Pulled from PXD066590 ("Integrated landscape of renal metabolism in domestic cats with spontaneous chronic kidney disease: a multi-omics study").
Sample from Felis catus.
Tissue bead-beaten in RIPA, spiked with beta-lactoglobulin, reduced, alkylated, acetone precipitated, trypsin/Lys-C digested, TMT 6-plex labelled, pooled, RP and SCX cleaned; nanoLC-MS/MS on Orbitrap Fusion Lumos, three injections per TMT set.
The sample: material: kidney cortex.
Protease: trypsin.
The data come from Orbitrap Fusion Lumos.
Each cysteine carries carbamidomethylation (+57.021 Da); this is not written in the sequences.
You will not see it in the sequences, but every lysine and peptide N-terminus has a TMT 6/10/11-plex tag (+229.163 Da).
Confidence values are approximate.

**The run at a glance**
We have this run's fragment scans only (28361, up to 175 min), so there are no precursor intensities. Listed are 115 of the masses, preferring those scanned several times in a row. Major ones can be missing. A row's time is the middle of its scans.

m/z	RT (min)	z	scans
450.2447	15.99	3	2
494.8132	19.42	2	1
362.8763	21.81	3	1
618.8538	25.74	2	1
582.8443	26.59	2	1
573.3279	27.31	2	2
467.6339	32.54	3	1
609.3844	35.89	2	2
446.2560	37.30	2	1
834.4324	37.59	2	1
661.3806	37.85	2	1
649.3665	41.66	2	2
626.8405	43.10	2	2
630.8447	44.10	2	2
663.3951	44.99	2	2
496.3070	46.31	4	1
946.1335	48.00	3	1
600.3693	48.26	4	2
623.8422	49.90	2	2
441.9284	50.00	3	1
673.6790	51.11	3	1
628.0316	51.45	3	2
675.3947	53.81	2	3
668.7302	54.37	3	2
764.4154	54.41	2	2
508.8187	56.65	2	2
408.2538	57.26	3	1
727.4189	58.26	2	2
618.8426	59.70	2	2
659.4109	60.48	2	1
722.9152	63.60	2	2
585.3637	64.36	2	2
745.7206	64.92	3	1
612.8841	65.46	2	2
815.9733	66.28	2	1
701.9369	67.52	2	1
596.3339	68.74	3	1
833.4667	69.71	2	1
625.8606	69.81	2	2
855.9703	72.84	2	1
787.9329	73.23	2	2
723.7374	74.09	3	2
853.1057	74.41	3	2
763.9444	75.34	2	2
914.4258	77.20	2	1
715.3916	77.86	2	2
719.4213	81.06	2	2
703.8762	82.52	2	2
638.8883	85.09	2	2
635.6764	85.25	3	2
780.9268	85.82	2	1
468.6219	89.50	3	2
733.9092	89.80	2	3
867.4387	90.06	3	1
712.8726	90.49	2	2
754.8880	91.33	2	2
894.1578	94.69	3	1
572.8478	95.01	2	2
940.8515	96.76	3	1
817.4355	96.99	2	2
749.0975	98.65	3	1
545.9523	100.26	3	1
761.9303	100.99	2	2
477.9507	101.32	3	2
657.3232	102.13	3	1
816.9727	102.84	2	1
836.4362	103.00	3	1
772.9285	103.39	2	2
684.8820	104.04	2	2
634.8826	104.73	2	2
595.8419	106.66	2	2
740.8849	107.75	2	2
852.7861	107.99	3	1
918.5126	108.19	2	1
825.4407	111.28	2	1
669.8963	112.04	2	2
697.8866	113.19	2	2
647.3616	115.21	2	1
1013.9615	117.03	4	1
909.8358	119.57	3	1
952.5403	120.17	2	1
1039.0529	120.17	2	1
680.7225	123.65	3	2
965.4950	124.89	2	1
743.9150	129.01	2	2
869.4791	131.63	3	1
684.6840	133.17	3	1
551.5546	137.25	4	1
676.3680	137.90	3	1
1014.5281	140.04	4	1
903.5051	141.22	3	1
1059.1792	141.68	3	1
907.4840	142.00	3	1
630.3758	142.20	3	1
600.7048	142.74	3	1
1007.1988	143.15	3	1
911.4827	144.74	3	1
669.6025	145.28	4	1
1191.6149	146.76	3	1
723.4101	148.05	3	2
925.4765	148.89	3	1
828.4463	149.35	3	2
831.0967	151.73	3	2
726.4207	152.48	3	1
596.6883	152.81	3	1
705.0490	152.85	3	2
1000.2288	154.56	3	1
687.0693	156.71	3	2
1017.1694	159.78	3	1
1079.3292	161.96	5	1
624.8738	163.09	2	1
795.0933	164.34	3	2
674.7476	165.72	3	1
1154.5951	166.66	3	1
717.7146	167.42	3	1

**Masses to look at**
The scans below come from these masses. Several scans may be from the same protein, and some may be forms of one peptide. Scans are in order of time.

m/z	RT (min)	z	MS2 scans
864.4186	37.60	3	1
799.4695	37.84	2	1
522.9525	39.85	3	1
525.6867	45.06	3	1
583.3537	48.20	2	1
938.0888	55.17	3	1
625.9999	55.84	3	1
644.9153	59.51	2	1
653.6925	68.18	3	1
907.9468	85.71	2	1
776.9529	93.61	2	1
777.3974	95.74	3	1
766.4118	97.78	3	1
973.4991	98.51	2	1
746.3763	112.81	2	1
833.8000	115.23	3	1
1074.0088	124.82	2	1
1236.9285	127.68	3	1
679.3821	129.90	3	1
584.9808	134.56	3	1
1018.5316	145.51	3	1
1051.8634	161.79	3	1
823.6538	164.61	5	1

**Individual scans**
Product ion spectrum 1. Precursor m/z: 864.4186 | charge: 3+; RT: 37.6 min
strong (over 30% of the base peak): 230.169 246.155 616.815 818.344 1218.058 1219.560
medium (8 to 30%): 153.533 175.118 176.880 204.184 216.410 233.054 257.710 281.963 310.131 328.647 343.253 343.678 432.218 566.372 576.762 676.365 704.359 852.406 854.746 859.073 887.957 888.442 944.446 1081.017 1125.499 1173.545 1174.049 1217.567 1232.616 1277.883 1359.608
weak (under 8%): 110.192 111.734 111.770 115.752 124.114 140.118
Rank 1: LCNSPSPQMN[+0.9840]GKPCEGEAR (prob. 0.90)
Ions assigned:
y9++ 616.815
y7 818.344
whole tag 230.169
y2 246.155
b10 1359.608
b4 704.359
y13++ 852.406
b17++ isotope 1174.049
y1 175.118
b6 888.442
a4 676.365
y15++ 944.446
y9 1232.616
b1 343.253
b17++ 1173.545
y4 432.218

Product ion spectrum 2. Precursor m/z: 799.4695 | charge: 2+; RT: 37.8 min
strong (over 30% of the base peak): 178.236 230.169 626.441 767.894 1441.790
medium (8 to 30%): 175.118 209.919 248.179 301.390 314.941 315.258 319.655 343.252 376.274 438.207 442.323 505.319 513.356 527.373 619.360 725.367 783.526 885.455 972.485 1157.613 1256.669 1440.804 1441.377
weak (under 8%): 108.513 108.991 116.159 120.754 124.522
Rank 1: LVALSHENEK (prob. 0.99)
Ions assigned:
whole tag 230.169
b4 626.441
y1 376.274
b2 442.323
b1 343.252
y5 885.455
y6 972.485
b3 513.356
y3 619.360
y2 505.319
a1 315.258

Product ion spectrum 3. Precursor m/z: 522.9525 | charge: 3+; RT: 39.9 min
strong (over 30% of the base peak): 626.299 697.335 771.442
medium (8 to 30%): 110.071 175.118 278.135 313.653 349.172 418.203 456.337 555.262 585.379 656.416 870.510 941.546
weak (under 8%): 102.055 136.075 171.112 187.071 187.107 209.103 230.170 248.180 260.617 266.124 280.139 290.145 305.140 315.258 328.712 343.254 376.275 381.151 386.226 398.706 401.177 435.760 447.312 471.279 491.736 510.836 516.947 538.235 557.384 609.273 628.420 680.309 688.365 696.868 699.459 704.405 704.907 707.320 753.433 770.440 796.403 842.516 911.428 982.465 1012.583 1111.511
Rank 1: LLEADVAAHQDR (prob. 0.99)
Ions assigned:
b5 771.442
y6 697.335
y5 626.299
y4 555.262
b3 585.379
y4++ 278.135
b6 870.510
y3 418.203
b2 456.337
y1 175.118
b4 656.416
b7 941.546
y5++ 313.653
y6++ 349.172
imm. H 110.071
b8 1012.583
whole tag 230.170
b1 343.254
y7++ 398.706
y7 796.403
y8 911.428
y2 290.145
internal-AD 187.071
y4-NH3 538.235
internal-AH 209.103
a6 842.516
a1 315.258
y9 982.465
y5-NH3 609.273
y6-NH3 680.309
y3-NH3 401.177
a3 557.384
internal-HQ 266.124
b5-H2O 753.433
imm. E 102.055
b11++ 696.868
y10 1111.511
y5-NH3++ 305.140
precursor-H2O+++ 516.947
internal-AAH 280.139
internal-VA 171.112
internal-HQD 381.151
a4 628.420
y9++ 491.736

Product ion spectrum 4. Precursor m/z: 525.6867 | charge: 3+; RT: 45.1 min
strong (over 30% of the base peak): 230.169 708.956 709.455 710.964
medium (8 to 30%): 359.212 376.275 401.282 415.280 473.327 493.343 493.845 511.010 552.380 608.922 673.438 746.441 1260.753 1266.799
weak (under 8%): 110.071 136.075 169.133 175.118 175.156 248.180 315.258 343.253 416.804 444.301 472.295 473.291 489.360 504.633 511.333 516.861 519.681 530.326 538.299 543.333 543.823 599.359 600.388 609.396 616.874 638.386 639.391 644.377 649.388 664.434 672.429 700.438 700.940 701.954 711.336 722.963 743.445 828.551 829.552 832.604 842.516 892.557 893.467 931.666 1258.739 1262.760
Rank 1: EIATVVKK (prob. 0.98)
Ions assigned:
whole tag 230.169
y7++ 608.922
y1 376.275
y6++ 552.380
b1 359.212
y5++ 516.861
b4 644.377
b7++ 600.388
b2 472.295
b3 543.333
y3++ 416.804
b5 743.445
precursor-H2O+++ 519.681
a2 444.301
y4 931.666
b6 842.516
y3 832.604
b2 isotope 473.291

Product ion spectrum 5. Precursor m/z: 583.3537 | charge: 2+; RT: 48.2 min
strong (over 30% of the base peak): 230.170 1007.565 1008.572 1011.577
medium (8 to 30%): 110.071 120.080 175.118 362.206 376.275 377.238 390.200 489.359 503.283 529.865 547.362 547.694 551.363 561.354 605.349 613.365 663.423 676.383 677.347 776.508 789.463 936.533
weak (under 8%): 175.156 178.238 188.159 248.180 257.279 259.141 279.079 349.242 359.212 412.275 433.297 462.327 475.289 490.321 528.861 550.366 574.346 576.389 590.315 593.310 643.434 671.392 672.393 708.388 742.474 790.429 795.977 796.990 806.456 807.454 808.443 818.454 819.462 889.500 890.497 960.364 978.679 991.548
Rank 1: unidentified

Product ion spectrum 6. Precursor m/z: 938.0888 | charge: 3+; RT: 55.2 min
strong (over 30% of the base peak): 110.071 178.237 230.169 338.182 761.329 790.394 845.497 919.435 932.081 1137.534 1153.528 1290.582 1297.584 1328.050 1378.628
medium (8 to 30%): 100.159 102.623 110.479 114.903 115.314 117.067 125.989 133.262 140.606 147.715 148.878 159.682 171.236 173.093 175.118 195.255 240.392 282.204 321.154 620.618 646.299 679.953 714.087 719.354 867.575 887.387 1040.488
Rank 1: VCTEAEFACHSHNECVALEYR with an M+1 precursor (prob. 0.90)
Ions assigned:
b6 919.435
y9 1153.528
y2 338.182
y10 1290.582
whole tag 230.169
b5 790.394
imm. H 110.071
b8 1137.534
b11++ 761.329
precursor-NH3+++ 932.081
b9 1297.584
b4 719.354
y1 175.118
y2-NH3 321.154

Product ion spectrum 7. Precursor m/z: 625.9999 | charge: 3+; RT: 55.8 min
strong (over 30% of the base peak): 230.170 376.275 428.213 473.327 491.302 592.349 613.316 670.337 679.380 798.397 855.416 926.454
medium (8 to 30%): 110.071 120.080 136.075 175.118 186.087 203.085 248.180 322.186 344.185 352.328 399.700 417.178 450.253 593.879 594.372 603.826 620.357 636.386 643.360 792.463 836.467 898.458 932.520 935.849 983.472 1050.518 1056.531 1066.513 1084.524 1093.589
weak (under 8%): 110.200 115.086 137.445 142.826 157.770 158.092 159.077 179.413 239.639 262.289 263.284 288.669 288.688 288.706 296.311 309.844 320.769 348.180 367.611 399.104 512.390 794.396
Rank 1: YGYGQGAGTLSTDK (prob. 0.99)
Ions assigned:
y4 679.380
whole tag 230.170
y1 376.275
y3 592.349
b6 855.416
b5 798.397
y2 491.302
b7 926.454
b3 613.316
b4 670.337
y10++ 603.826
b9-H2O 1066.513
b8 983.472
y5 792.463
b9 1084.524
b2 450.253
imm. Y 136.075
internal-GQ 186.087
y7-H2O 932.520
a9 1056.531
a7 898.458
internal-GQ-CO 158.092
internal-GT 159.077

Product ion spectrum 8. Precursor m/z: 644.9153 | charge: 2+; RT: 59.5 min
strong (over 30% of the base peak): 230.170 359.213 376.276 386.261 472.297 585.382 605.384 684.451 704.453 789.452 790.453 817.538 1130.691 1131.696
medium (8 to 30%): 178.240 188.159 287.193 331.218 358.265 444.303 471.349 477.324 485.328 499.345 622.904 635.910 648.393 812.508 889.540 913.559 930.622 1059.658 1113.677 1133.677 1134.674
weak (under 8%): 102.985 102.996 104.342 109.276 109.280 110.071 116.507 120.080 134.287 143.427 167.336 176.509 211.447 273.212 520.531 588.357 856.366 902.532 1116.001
Rank 1: EILVQTK (prob. 0.95)
Ions assigned:
whole tag 230.170
b3 585.382
b1 359.213
b2 472.297
y3 605.384
y1 376.276
y4 704.453
y5 817.538
b4 684.451
y2 477.324
y6 930.622
b5 812.508
a1 331.218
a2 444.303
precursor-H2O++ 635.910
y1-H2O 358.265
b6 913.559
y3-NH3 588.357

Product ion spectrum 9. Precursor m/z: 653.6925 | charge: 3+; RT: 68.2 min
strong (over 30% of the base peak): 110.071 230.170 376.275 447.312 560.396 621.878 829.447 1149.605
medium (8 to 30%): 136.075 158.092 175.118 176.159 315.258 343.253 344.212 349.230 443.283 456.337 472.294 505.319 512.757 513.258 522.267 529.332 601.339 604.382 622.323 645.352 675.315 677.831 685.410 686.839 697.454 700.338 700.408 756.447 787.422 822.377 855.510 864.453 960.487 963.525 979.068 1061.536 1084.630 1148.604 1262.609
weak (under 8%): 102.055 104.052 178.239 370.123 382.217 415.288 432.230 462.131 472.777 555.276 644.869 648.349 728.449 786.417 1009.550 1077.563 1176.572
Rank 1: IEEVEMTNSHLAK (prob. 0.99)
Ions assigned:
whole tag 230.170
y2 447.312
y1 376.275
b5 829.447
y3 560.396
imm. H 110.071
b7 1061.536
b6 960.487
b3 601.339
b1 343.253
b9 1262.609
b4 700.408
y4 697.454
y4++ 349.230
b10++ 700.338
b2 472.294
a1 315.258
imm. M 104.052
imm. E 102.055

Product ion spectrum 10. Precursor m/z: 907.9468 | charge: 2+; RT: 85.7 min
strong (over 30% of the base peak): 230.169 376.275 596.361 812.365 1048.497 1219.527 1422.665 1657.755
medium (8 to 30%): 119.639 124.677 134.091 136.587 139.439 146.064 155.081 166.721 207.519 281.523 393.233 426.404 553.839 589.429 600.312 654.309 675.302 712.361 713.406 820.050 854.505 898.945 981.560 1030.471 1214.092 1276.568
Rank 1: YTCICYEGYK (prob. 0.99)
Ions assigned:
whole tag 230.169
y1 376.275
y3 596.361
y6 1048.497
b7 1219.527
y9 1422.665
b1 393.233
b8 1276.568
b3 654.309
y6-H2O 1030.471
precursor-H2O++ 898.945

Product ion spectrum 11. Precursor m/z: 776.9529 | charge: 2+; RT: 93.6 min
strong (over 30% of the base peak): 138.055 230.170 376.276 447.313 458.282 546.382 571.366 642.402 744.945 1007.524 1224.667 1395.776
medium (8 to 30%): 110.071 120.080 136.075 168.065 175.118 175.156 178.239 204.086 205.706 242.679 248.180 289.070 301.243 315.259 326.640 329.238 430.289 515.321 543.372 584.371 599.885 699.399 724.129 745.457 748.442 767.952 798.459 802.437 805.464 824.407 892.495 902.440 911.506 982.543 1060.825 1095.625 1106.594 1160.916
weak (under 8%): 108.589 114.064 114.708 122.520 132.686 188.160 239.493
Rank 1: VEIAYSDVAK (prob. 0.99)
Ions assigned:
whole tag 230.170
b2 458.282
y1 376.276
b7 1007.524
y3 546.382
y9 1224.667
b3 571.366
y2 447.313
b4 642.402
y6 911.506
a1 301.243
b1 329.238
b5 805.464
y7 982.543
y5 748.442
y8 1095.625
a3 543.372
precursor-H2O++ 767.952
b6 892.495
a2 430.289
imm. Y 136.075
b8 1106.594

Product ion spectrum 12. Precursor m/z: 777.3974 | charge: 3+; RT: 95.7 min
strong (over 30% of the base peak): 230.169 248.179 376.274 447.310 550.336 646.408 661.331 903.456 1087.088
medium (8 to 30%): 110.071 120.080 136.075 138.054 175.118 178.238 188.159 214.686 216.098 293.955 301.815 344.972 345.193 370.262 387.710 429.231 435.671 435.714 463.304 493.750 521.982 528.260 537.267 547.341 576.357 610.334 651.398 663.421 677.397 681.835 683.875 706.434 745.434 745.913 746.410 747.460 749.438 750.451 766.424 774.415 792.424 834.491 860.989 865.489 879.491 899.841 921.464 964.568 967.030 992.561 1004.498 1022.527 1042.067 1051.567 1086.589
Rank 1: SSQEIETSSCLESLSSK (prob. 0.99)
Ions assigned:
whole tag 230.169
y1 376.274
y3 550.336
b6 903.456
b4 661.331
y5 750.451
b5 774.415
y2 463.304
y6 879.491
a5 746.410
y4 663.421
b7 1004.498

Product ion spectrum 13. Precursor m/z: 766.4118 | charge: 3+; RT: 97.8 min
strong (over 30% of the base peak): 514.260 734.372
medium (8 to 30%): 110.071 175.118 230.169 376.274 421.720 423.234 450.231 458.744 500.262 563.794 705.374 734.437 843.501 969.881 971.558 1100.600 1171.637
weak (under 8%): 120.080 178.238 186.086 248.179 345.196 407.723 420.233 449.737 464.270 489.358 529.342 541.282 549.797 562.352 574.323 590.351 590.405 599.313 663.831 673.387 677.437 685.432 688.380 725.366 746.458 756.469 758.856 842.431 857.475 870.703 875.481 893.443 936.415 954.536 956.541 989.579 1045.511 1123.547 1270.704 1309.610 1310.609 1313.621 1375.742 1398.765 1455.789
Rank 1: unidentified

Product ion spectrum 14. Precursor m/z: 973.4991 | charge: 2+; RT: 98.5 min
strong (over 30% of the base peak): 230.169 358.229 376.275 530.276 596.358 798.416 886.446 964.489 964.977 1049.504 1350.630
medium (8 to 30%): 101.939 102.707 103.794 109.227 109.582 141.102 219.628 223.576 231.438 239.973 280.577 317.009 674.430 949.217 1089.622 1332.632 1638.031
Rank 1: QGDLENYVSDGYK (prob. 0.99)
Ions assigned:
whole tag 230.169
y3 596.358
b3 530.276
y5 798.416
y1 376.275
b7 1049.504
precursor-NH3++ 964.977
b10 1350.630
precursor-H2O++ 964.489
b1 358.229
b6 886.446
b10-H2O 1332.632

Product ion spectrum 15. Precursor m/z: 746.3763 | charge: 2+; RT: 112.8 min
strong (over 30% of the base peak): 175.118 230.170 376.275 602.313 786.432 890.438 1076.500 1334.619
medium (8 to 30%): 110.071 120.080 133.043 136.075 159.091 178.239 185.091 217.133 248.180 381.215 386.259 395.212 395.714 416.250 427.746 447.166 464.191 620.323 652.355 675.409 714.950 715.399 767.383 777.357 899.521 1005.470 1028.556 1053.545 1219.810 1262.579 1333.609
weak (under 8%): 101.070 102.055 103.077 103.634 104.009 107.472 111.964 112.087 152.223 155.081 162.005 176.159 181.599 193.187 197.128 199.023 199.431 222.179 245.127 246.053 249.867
Rank 1: WADIALECER (prob. 0.99)
Ions assigned:
whole tag 230.170
b3 602.313
y7 890.438
y9 1076.500
b5 786.432
y1 175.118
b7 1028.556
y3-NH3 447.166
y6 777.357
b4 715.399
y8 1005.470
imm. C(cam) 133.043
b6 899.521
imm. W 159.091
b1 416.250
y3 464.191
imm. E 102.055
imm. R-NH3 112.087

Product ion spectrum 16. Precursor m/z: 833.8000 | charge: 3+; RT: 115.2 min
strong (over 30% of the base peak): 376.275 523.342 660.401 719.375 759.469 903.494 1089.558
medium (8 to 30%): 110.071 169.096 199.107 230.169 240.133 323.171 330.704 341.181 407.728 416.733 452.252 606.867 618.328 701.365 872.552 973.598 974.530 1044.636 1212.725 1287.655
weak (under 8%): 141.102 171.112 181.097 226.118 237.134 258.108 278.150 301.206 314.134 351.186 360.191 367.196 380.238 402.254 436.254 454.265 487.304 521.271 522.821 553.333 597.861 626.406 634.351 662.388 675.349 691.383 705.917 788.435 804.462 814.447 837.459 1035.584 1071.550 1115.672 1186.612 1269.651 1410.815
Rank 1: ATSETLAADPTPAATIVHFK (prob. 0.99)
Ions assigned:
b9 1089.558
y3 660.401
y2 523.342
b5 719.375
y4 759.469
b7 903.494
y1 376.275
y9 1212.725
b8 974.530
y9++ 606.867
b11 1287.655
b4 618.328
y3++ 330.704
b5-H2O 701.365
whole tag 230.169
y6 973.598
y5 872.552
internal-PAA 240.133
internal-PA 169.096
internal-TPAA 341.181
y7 1044.636
imm. H 110.071
internal-PT 199.107
b6-H2O 814.447
internal-PT-CO 171.112
b2 402.254
internal-PAATI 454.265
b1 301.206
y11++ 705.917
y7++ 522.821
y11 1410.815
b11-H2O 1269.651
internal-PA-CO 141.102
y9-H2O++ 597.861
y6++ 487.304
internal-PAATIV 553.333
b9-H2O 1071.550
y8 1115.672
y4++ 380.238
internal-DPT 314.134
a5 691.383
internal-PT-H2O 181.097
b10 1186.612
internal-AAD 258.108
internal-PTPA 367.196
internal-VH 237.134

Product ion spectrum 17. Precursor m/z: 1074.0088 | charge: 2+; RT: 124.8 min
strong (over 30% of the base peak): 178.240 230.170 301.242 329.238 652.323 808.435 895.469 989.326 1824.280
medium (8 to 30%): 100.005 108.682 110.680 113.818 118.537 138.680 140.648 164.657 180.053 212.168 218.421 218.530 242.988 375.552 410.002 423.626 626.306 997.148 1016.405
Rank 1: VSFSSASPEQMDMAFQR (prob. 0.90)
Ions assigned:
whole tag 230.170
y5 652.323
b1 329.238
b7 895.469
b6 808.435
a1 301.242

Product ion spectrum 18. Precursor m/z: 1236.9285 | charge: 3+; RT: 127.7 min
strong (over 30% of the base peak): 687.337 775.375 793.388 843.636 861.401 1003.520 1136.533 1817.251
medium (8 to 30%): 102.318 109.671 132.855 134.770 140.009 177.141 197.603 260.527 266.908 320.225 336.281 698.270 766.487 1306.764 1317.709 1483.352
Rank 1: SSQSSSPLPTVGSSYSSPDYSLQQFSSPESQAR with an M+1 precursor (prob. 0.60) or something unlisted (prob. 0.40)
Ions assigned:
b8 1003.520
b6 793.388
y10 1136.533
y8 861.401
y6 687.337
b6-H2O 775.375

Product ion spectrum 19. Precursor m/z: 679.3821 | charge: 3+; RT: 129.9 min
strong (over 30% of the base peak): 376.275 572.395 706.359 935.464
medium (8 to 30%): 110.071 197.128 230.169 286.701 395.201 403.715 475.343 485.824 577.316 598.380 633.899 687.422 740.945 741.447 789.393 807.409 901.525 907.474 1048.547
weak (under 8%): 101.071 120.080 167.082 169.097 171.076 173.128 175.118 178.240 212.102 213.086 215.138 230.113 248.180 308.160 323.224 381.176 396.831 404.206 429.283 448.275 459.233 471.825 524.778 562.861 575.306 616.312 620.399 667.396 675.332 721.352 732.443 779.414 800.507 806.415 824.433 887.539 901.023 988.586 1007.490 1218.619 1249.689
Rank 1: AFEETQLTSLDPVK (prob. 0.99)
Ions assigned:
y3 572.395
y1 376.275
b6 935.464
b4 706.359
y4 687.422
whole tag 230.169
y2 475.343
b5 807.409
b3 577.316
y3++ 286.701
b7 1048.547
internal-PV 197.128
a6 907.474
b5-H2O 789.393
y7 988.586
b2 448.275
y6 887.539
y5 800.507
internal-LT 215.138
imm. Q 101.071
imm. F 120.080
internal-TQ 230.113
b9-H2O 1218.619
internal-DP 213.086
a5 779.414
internal-TQ-H2O 212.102

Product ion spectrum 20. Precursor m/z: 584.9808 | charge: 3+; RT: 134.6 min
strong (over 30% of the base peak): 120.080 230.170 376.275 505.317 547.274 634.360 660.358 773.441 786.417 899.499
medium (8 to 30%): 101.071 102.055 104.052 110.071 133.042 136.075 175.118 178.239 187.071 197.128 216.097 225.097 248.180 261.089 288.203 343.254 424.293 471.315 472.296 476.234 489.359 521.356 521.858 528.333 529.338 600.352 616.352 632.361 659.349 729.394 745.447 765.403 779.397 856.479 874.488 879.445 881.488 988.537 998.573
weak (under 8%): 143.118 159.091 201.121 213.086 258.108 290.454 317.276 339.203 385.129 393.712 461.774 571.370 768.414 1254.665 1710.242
Rank 1: MDAILTNMEEK (prob. 0.99)
Ions assigned:
b4 660.358
y2 505.317
y1 376.275
whole tag 230.170
b3 547.274
y3 634.360
b5 773.441
y4 765.403
y3-H2O 616.352
b2 476.234
y5 879.445
b6-H2O 856.479
b7 988.537
b6 874.488
imm. E 102.055
internal-ME 261.089
internal-TN 216.097
a4 632.361
a5 745.447
imm. M 104.052
internal-DA 187.071

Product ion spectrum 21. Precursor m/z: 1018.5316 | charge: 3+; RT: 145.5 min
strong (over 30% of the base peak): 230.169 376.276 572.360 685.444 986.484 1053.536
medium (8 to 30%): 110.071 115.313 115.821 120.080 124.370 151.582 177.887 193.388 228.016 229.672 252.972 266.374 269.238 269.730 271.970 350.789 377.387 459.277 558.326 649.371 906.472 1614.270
Rank 1: ASAILPGVSDSETLSNEVFQESGEK with an M+1 precursor (prob. 0.90)
Ions assigned:
b5 685.444
y7 1053.536
whole tag 230.169
b4 572.360
y1 376.276
b3 459.277
y4 649.371
y6 906.472
imm. F 120.080

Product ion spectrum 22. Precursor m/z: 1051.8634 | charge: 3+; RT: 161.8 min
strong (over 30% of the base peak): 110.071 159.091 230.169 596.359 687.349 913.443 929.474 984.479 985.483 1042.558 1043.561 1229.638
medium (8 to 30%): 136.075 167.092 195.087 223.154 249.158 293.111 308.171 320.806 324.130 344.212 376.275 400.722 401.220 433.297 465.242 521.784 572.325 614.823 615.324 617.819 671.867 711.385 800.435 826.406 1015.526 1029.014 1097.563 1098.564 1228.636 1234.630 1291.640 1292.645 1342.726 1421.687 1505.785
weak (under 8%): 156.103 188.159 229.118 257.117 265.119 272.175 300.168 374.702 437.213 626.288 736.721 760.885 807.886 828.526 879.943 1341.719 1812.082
Rank 1: NVEDIELWLYEVEGHLASDDYGK with an M+1 precursor (prob. 0.50) or something unlisted (prob. 0.50)
Ions assigned:
b7 isotope 1043.561
b7 1042.558
imm. W 159.091
b6 929.474
y7 isotope 985.483
y7 984.479
b4 687.349
y3 596.359
y6 913.443
imm. H 110.071
whole tag 230.169
b8 isotope 1229.638
y2 433.297
y8 isotope 1098.564
b5 800.435
y8 1097.563
y4 711.385
imm. Y 136.075
y10 isotope 1292.645
b9 isotope 1342.726
y10 1291.640
b1 344.212
internal-GH 195.087
internal-YE 293.111
b8 1228.636
y1 376.275
y5 826.406
internal-EGH 324.130
b3 572.325
y9 1234.630
internal-GH-CO 167.092
internal-GHL 308.171
y9++ 617.819
b9 1341.719
internal-LW 300.168
internal-VE 229.118
internal-EGHL 437.213
internal-LW-CO 272.175
internal-YE-CO 265.119

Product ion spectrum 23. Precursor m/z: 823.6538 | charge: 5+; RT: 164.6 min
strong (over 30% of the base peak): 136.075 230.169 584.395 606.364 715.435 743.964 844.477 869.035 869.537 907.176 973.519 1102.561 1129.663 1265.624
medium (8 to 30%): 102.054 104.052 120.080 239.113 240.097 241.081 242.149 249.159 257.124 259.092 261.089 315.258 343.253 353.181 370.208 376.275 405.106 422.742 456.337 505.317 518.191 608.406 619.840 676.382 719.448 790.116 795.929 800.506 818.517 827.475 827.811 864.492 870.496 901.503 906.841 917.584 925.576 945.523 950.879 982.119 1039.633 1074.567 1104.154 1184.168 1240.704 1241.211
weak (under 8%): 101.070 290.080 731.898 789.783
Rank 1: ILQMEEEYIQQLCEDIIHLKPDVVITEK (prob. 0.99)
Ions assigned:
b7 1102.561
imm. Y 136.075
b3 584.395
y8 1129.663
b4 715.435
b5 844.477
y11++ isotope 869.537
b6 973.519
y11++ 869.035
b8 1265.624
y9++ 743.964
whole tag 230.169
y3 606.364
y6 917.584
y10++ 800.506
y1 376.275
y4 719.448
b2 456.337
y16++ 1184.168
internal-EE 259.092
y17++ isotope 1241.211
y12++ 925.576
y17+++ isotope 827.811
imm. E 102.054
y2 505.317
internal-EE-H2O 241.081
internal-CED 405.106
y5 818.517
y16+++ isotope 790.116
b1 343.253
y14++ 1039.633
internal-LQ 242.149
internal-QQ 257.124
y17++ 1240.704
internal-QMEE 518.191
y13++ 982.119
a7 1074.567
y17+++ 827.475
imm. M 104.052
internal-HLK 608.406
y15++ 1104.154
internal-IQQ 370.208
internal-ME 261.089
a6 945.523
a1 315.258
y16+++ 789.783
internal-CE 290.080
imm. Q 101.070

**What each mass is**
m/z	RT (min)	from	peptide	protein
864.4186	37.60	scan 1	LCNSPSPQMN[+0.9840]GKPCEGEAR	THBS1
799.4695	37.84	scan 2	LVALSHENEK	OPTN
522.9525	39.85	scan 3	LLEADVAAHQDR	SPTAN1
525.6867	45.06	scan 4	EIATVVKK	GOT2
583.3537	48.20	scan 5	unassigned	-
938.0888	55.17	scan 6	VCTEAEFACHSHNECVALEYR with an M+1 precursor	HSPG2
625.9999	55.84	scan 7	YGYGQGAGTLSTDK	CSRP1
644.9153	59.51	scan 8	EILVQTK	LDHD
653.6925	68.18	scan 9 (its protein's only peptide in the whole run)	IEEVEMTNSHLAK	LRRFIP2 (rests on one peptide)
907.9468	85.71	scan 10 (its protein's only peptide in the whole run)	YTCICYEGYK	LTBP1 (rests on one peptide)
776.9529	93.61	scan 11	VEIAYSDVAK	CLIC4
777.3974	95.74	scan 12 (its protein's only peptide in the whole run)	SSQEIETSSCLESLSSK	SIPA1L1 (rests on one peptide)
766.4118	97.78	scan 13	unassigned	-
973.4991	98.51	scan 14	QGDLENYVSDGYK	BAIAP2
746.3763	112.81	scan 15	WADIALECER	AMY2B
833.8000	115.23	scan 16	ATSETLAADPTPAATIVHFK	TNS1
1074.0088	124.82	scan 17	VSFSSASPEQMDMAFQR	AADAT
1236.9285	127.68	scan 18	SSQSSSPLPTVGSSYSSPDYSLQQFSSPESQAR with an M+1 precursor (uncertain)	TNS1, if the peptide is right
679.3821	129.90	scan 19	AFEETQLTSLDPVK	PNPO
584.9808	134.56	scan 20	MDAILTNMEEK	PHYKPL
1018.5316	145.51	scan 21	ASAILPGVSDSETLSNEVFQESGEK with an M+1 precursor	NIBAN1
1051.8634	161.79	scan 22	NVEDIELWLYEVEGHLASDDYGK with an M+1 precursor (uncertain)	SPTAN1, if the peptide is right
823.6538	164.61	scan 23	ILQMEEEYIQQLCEDIIHLKPDVVITEK	CCT3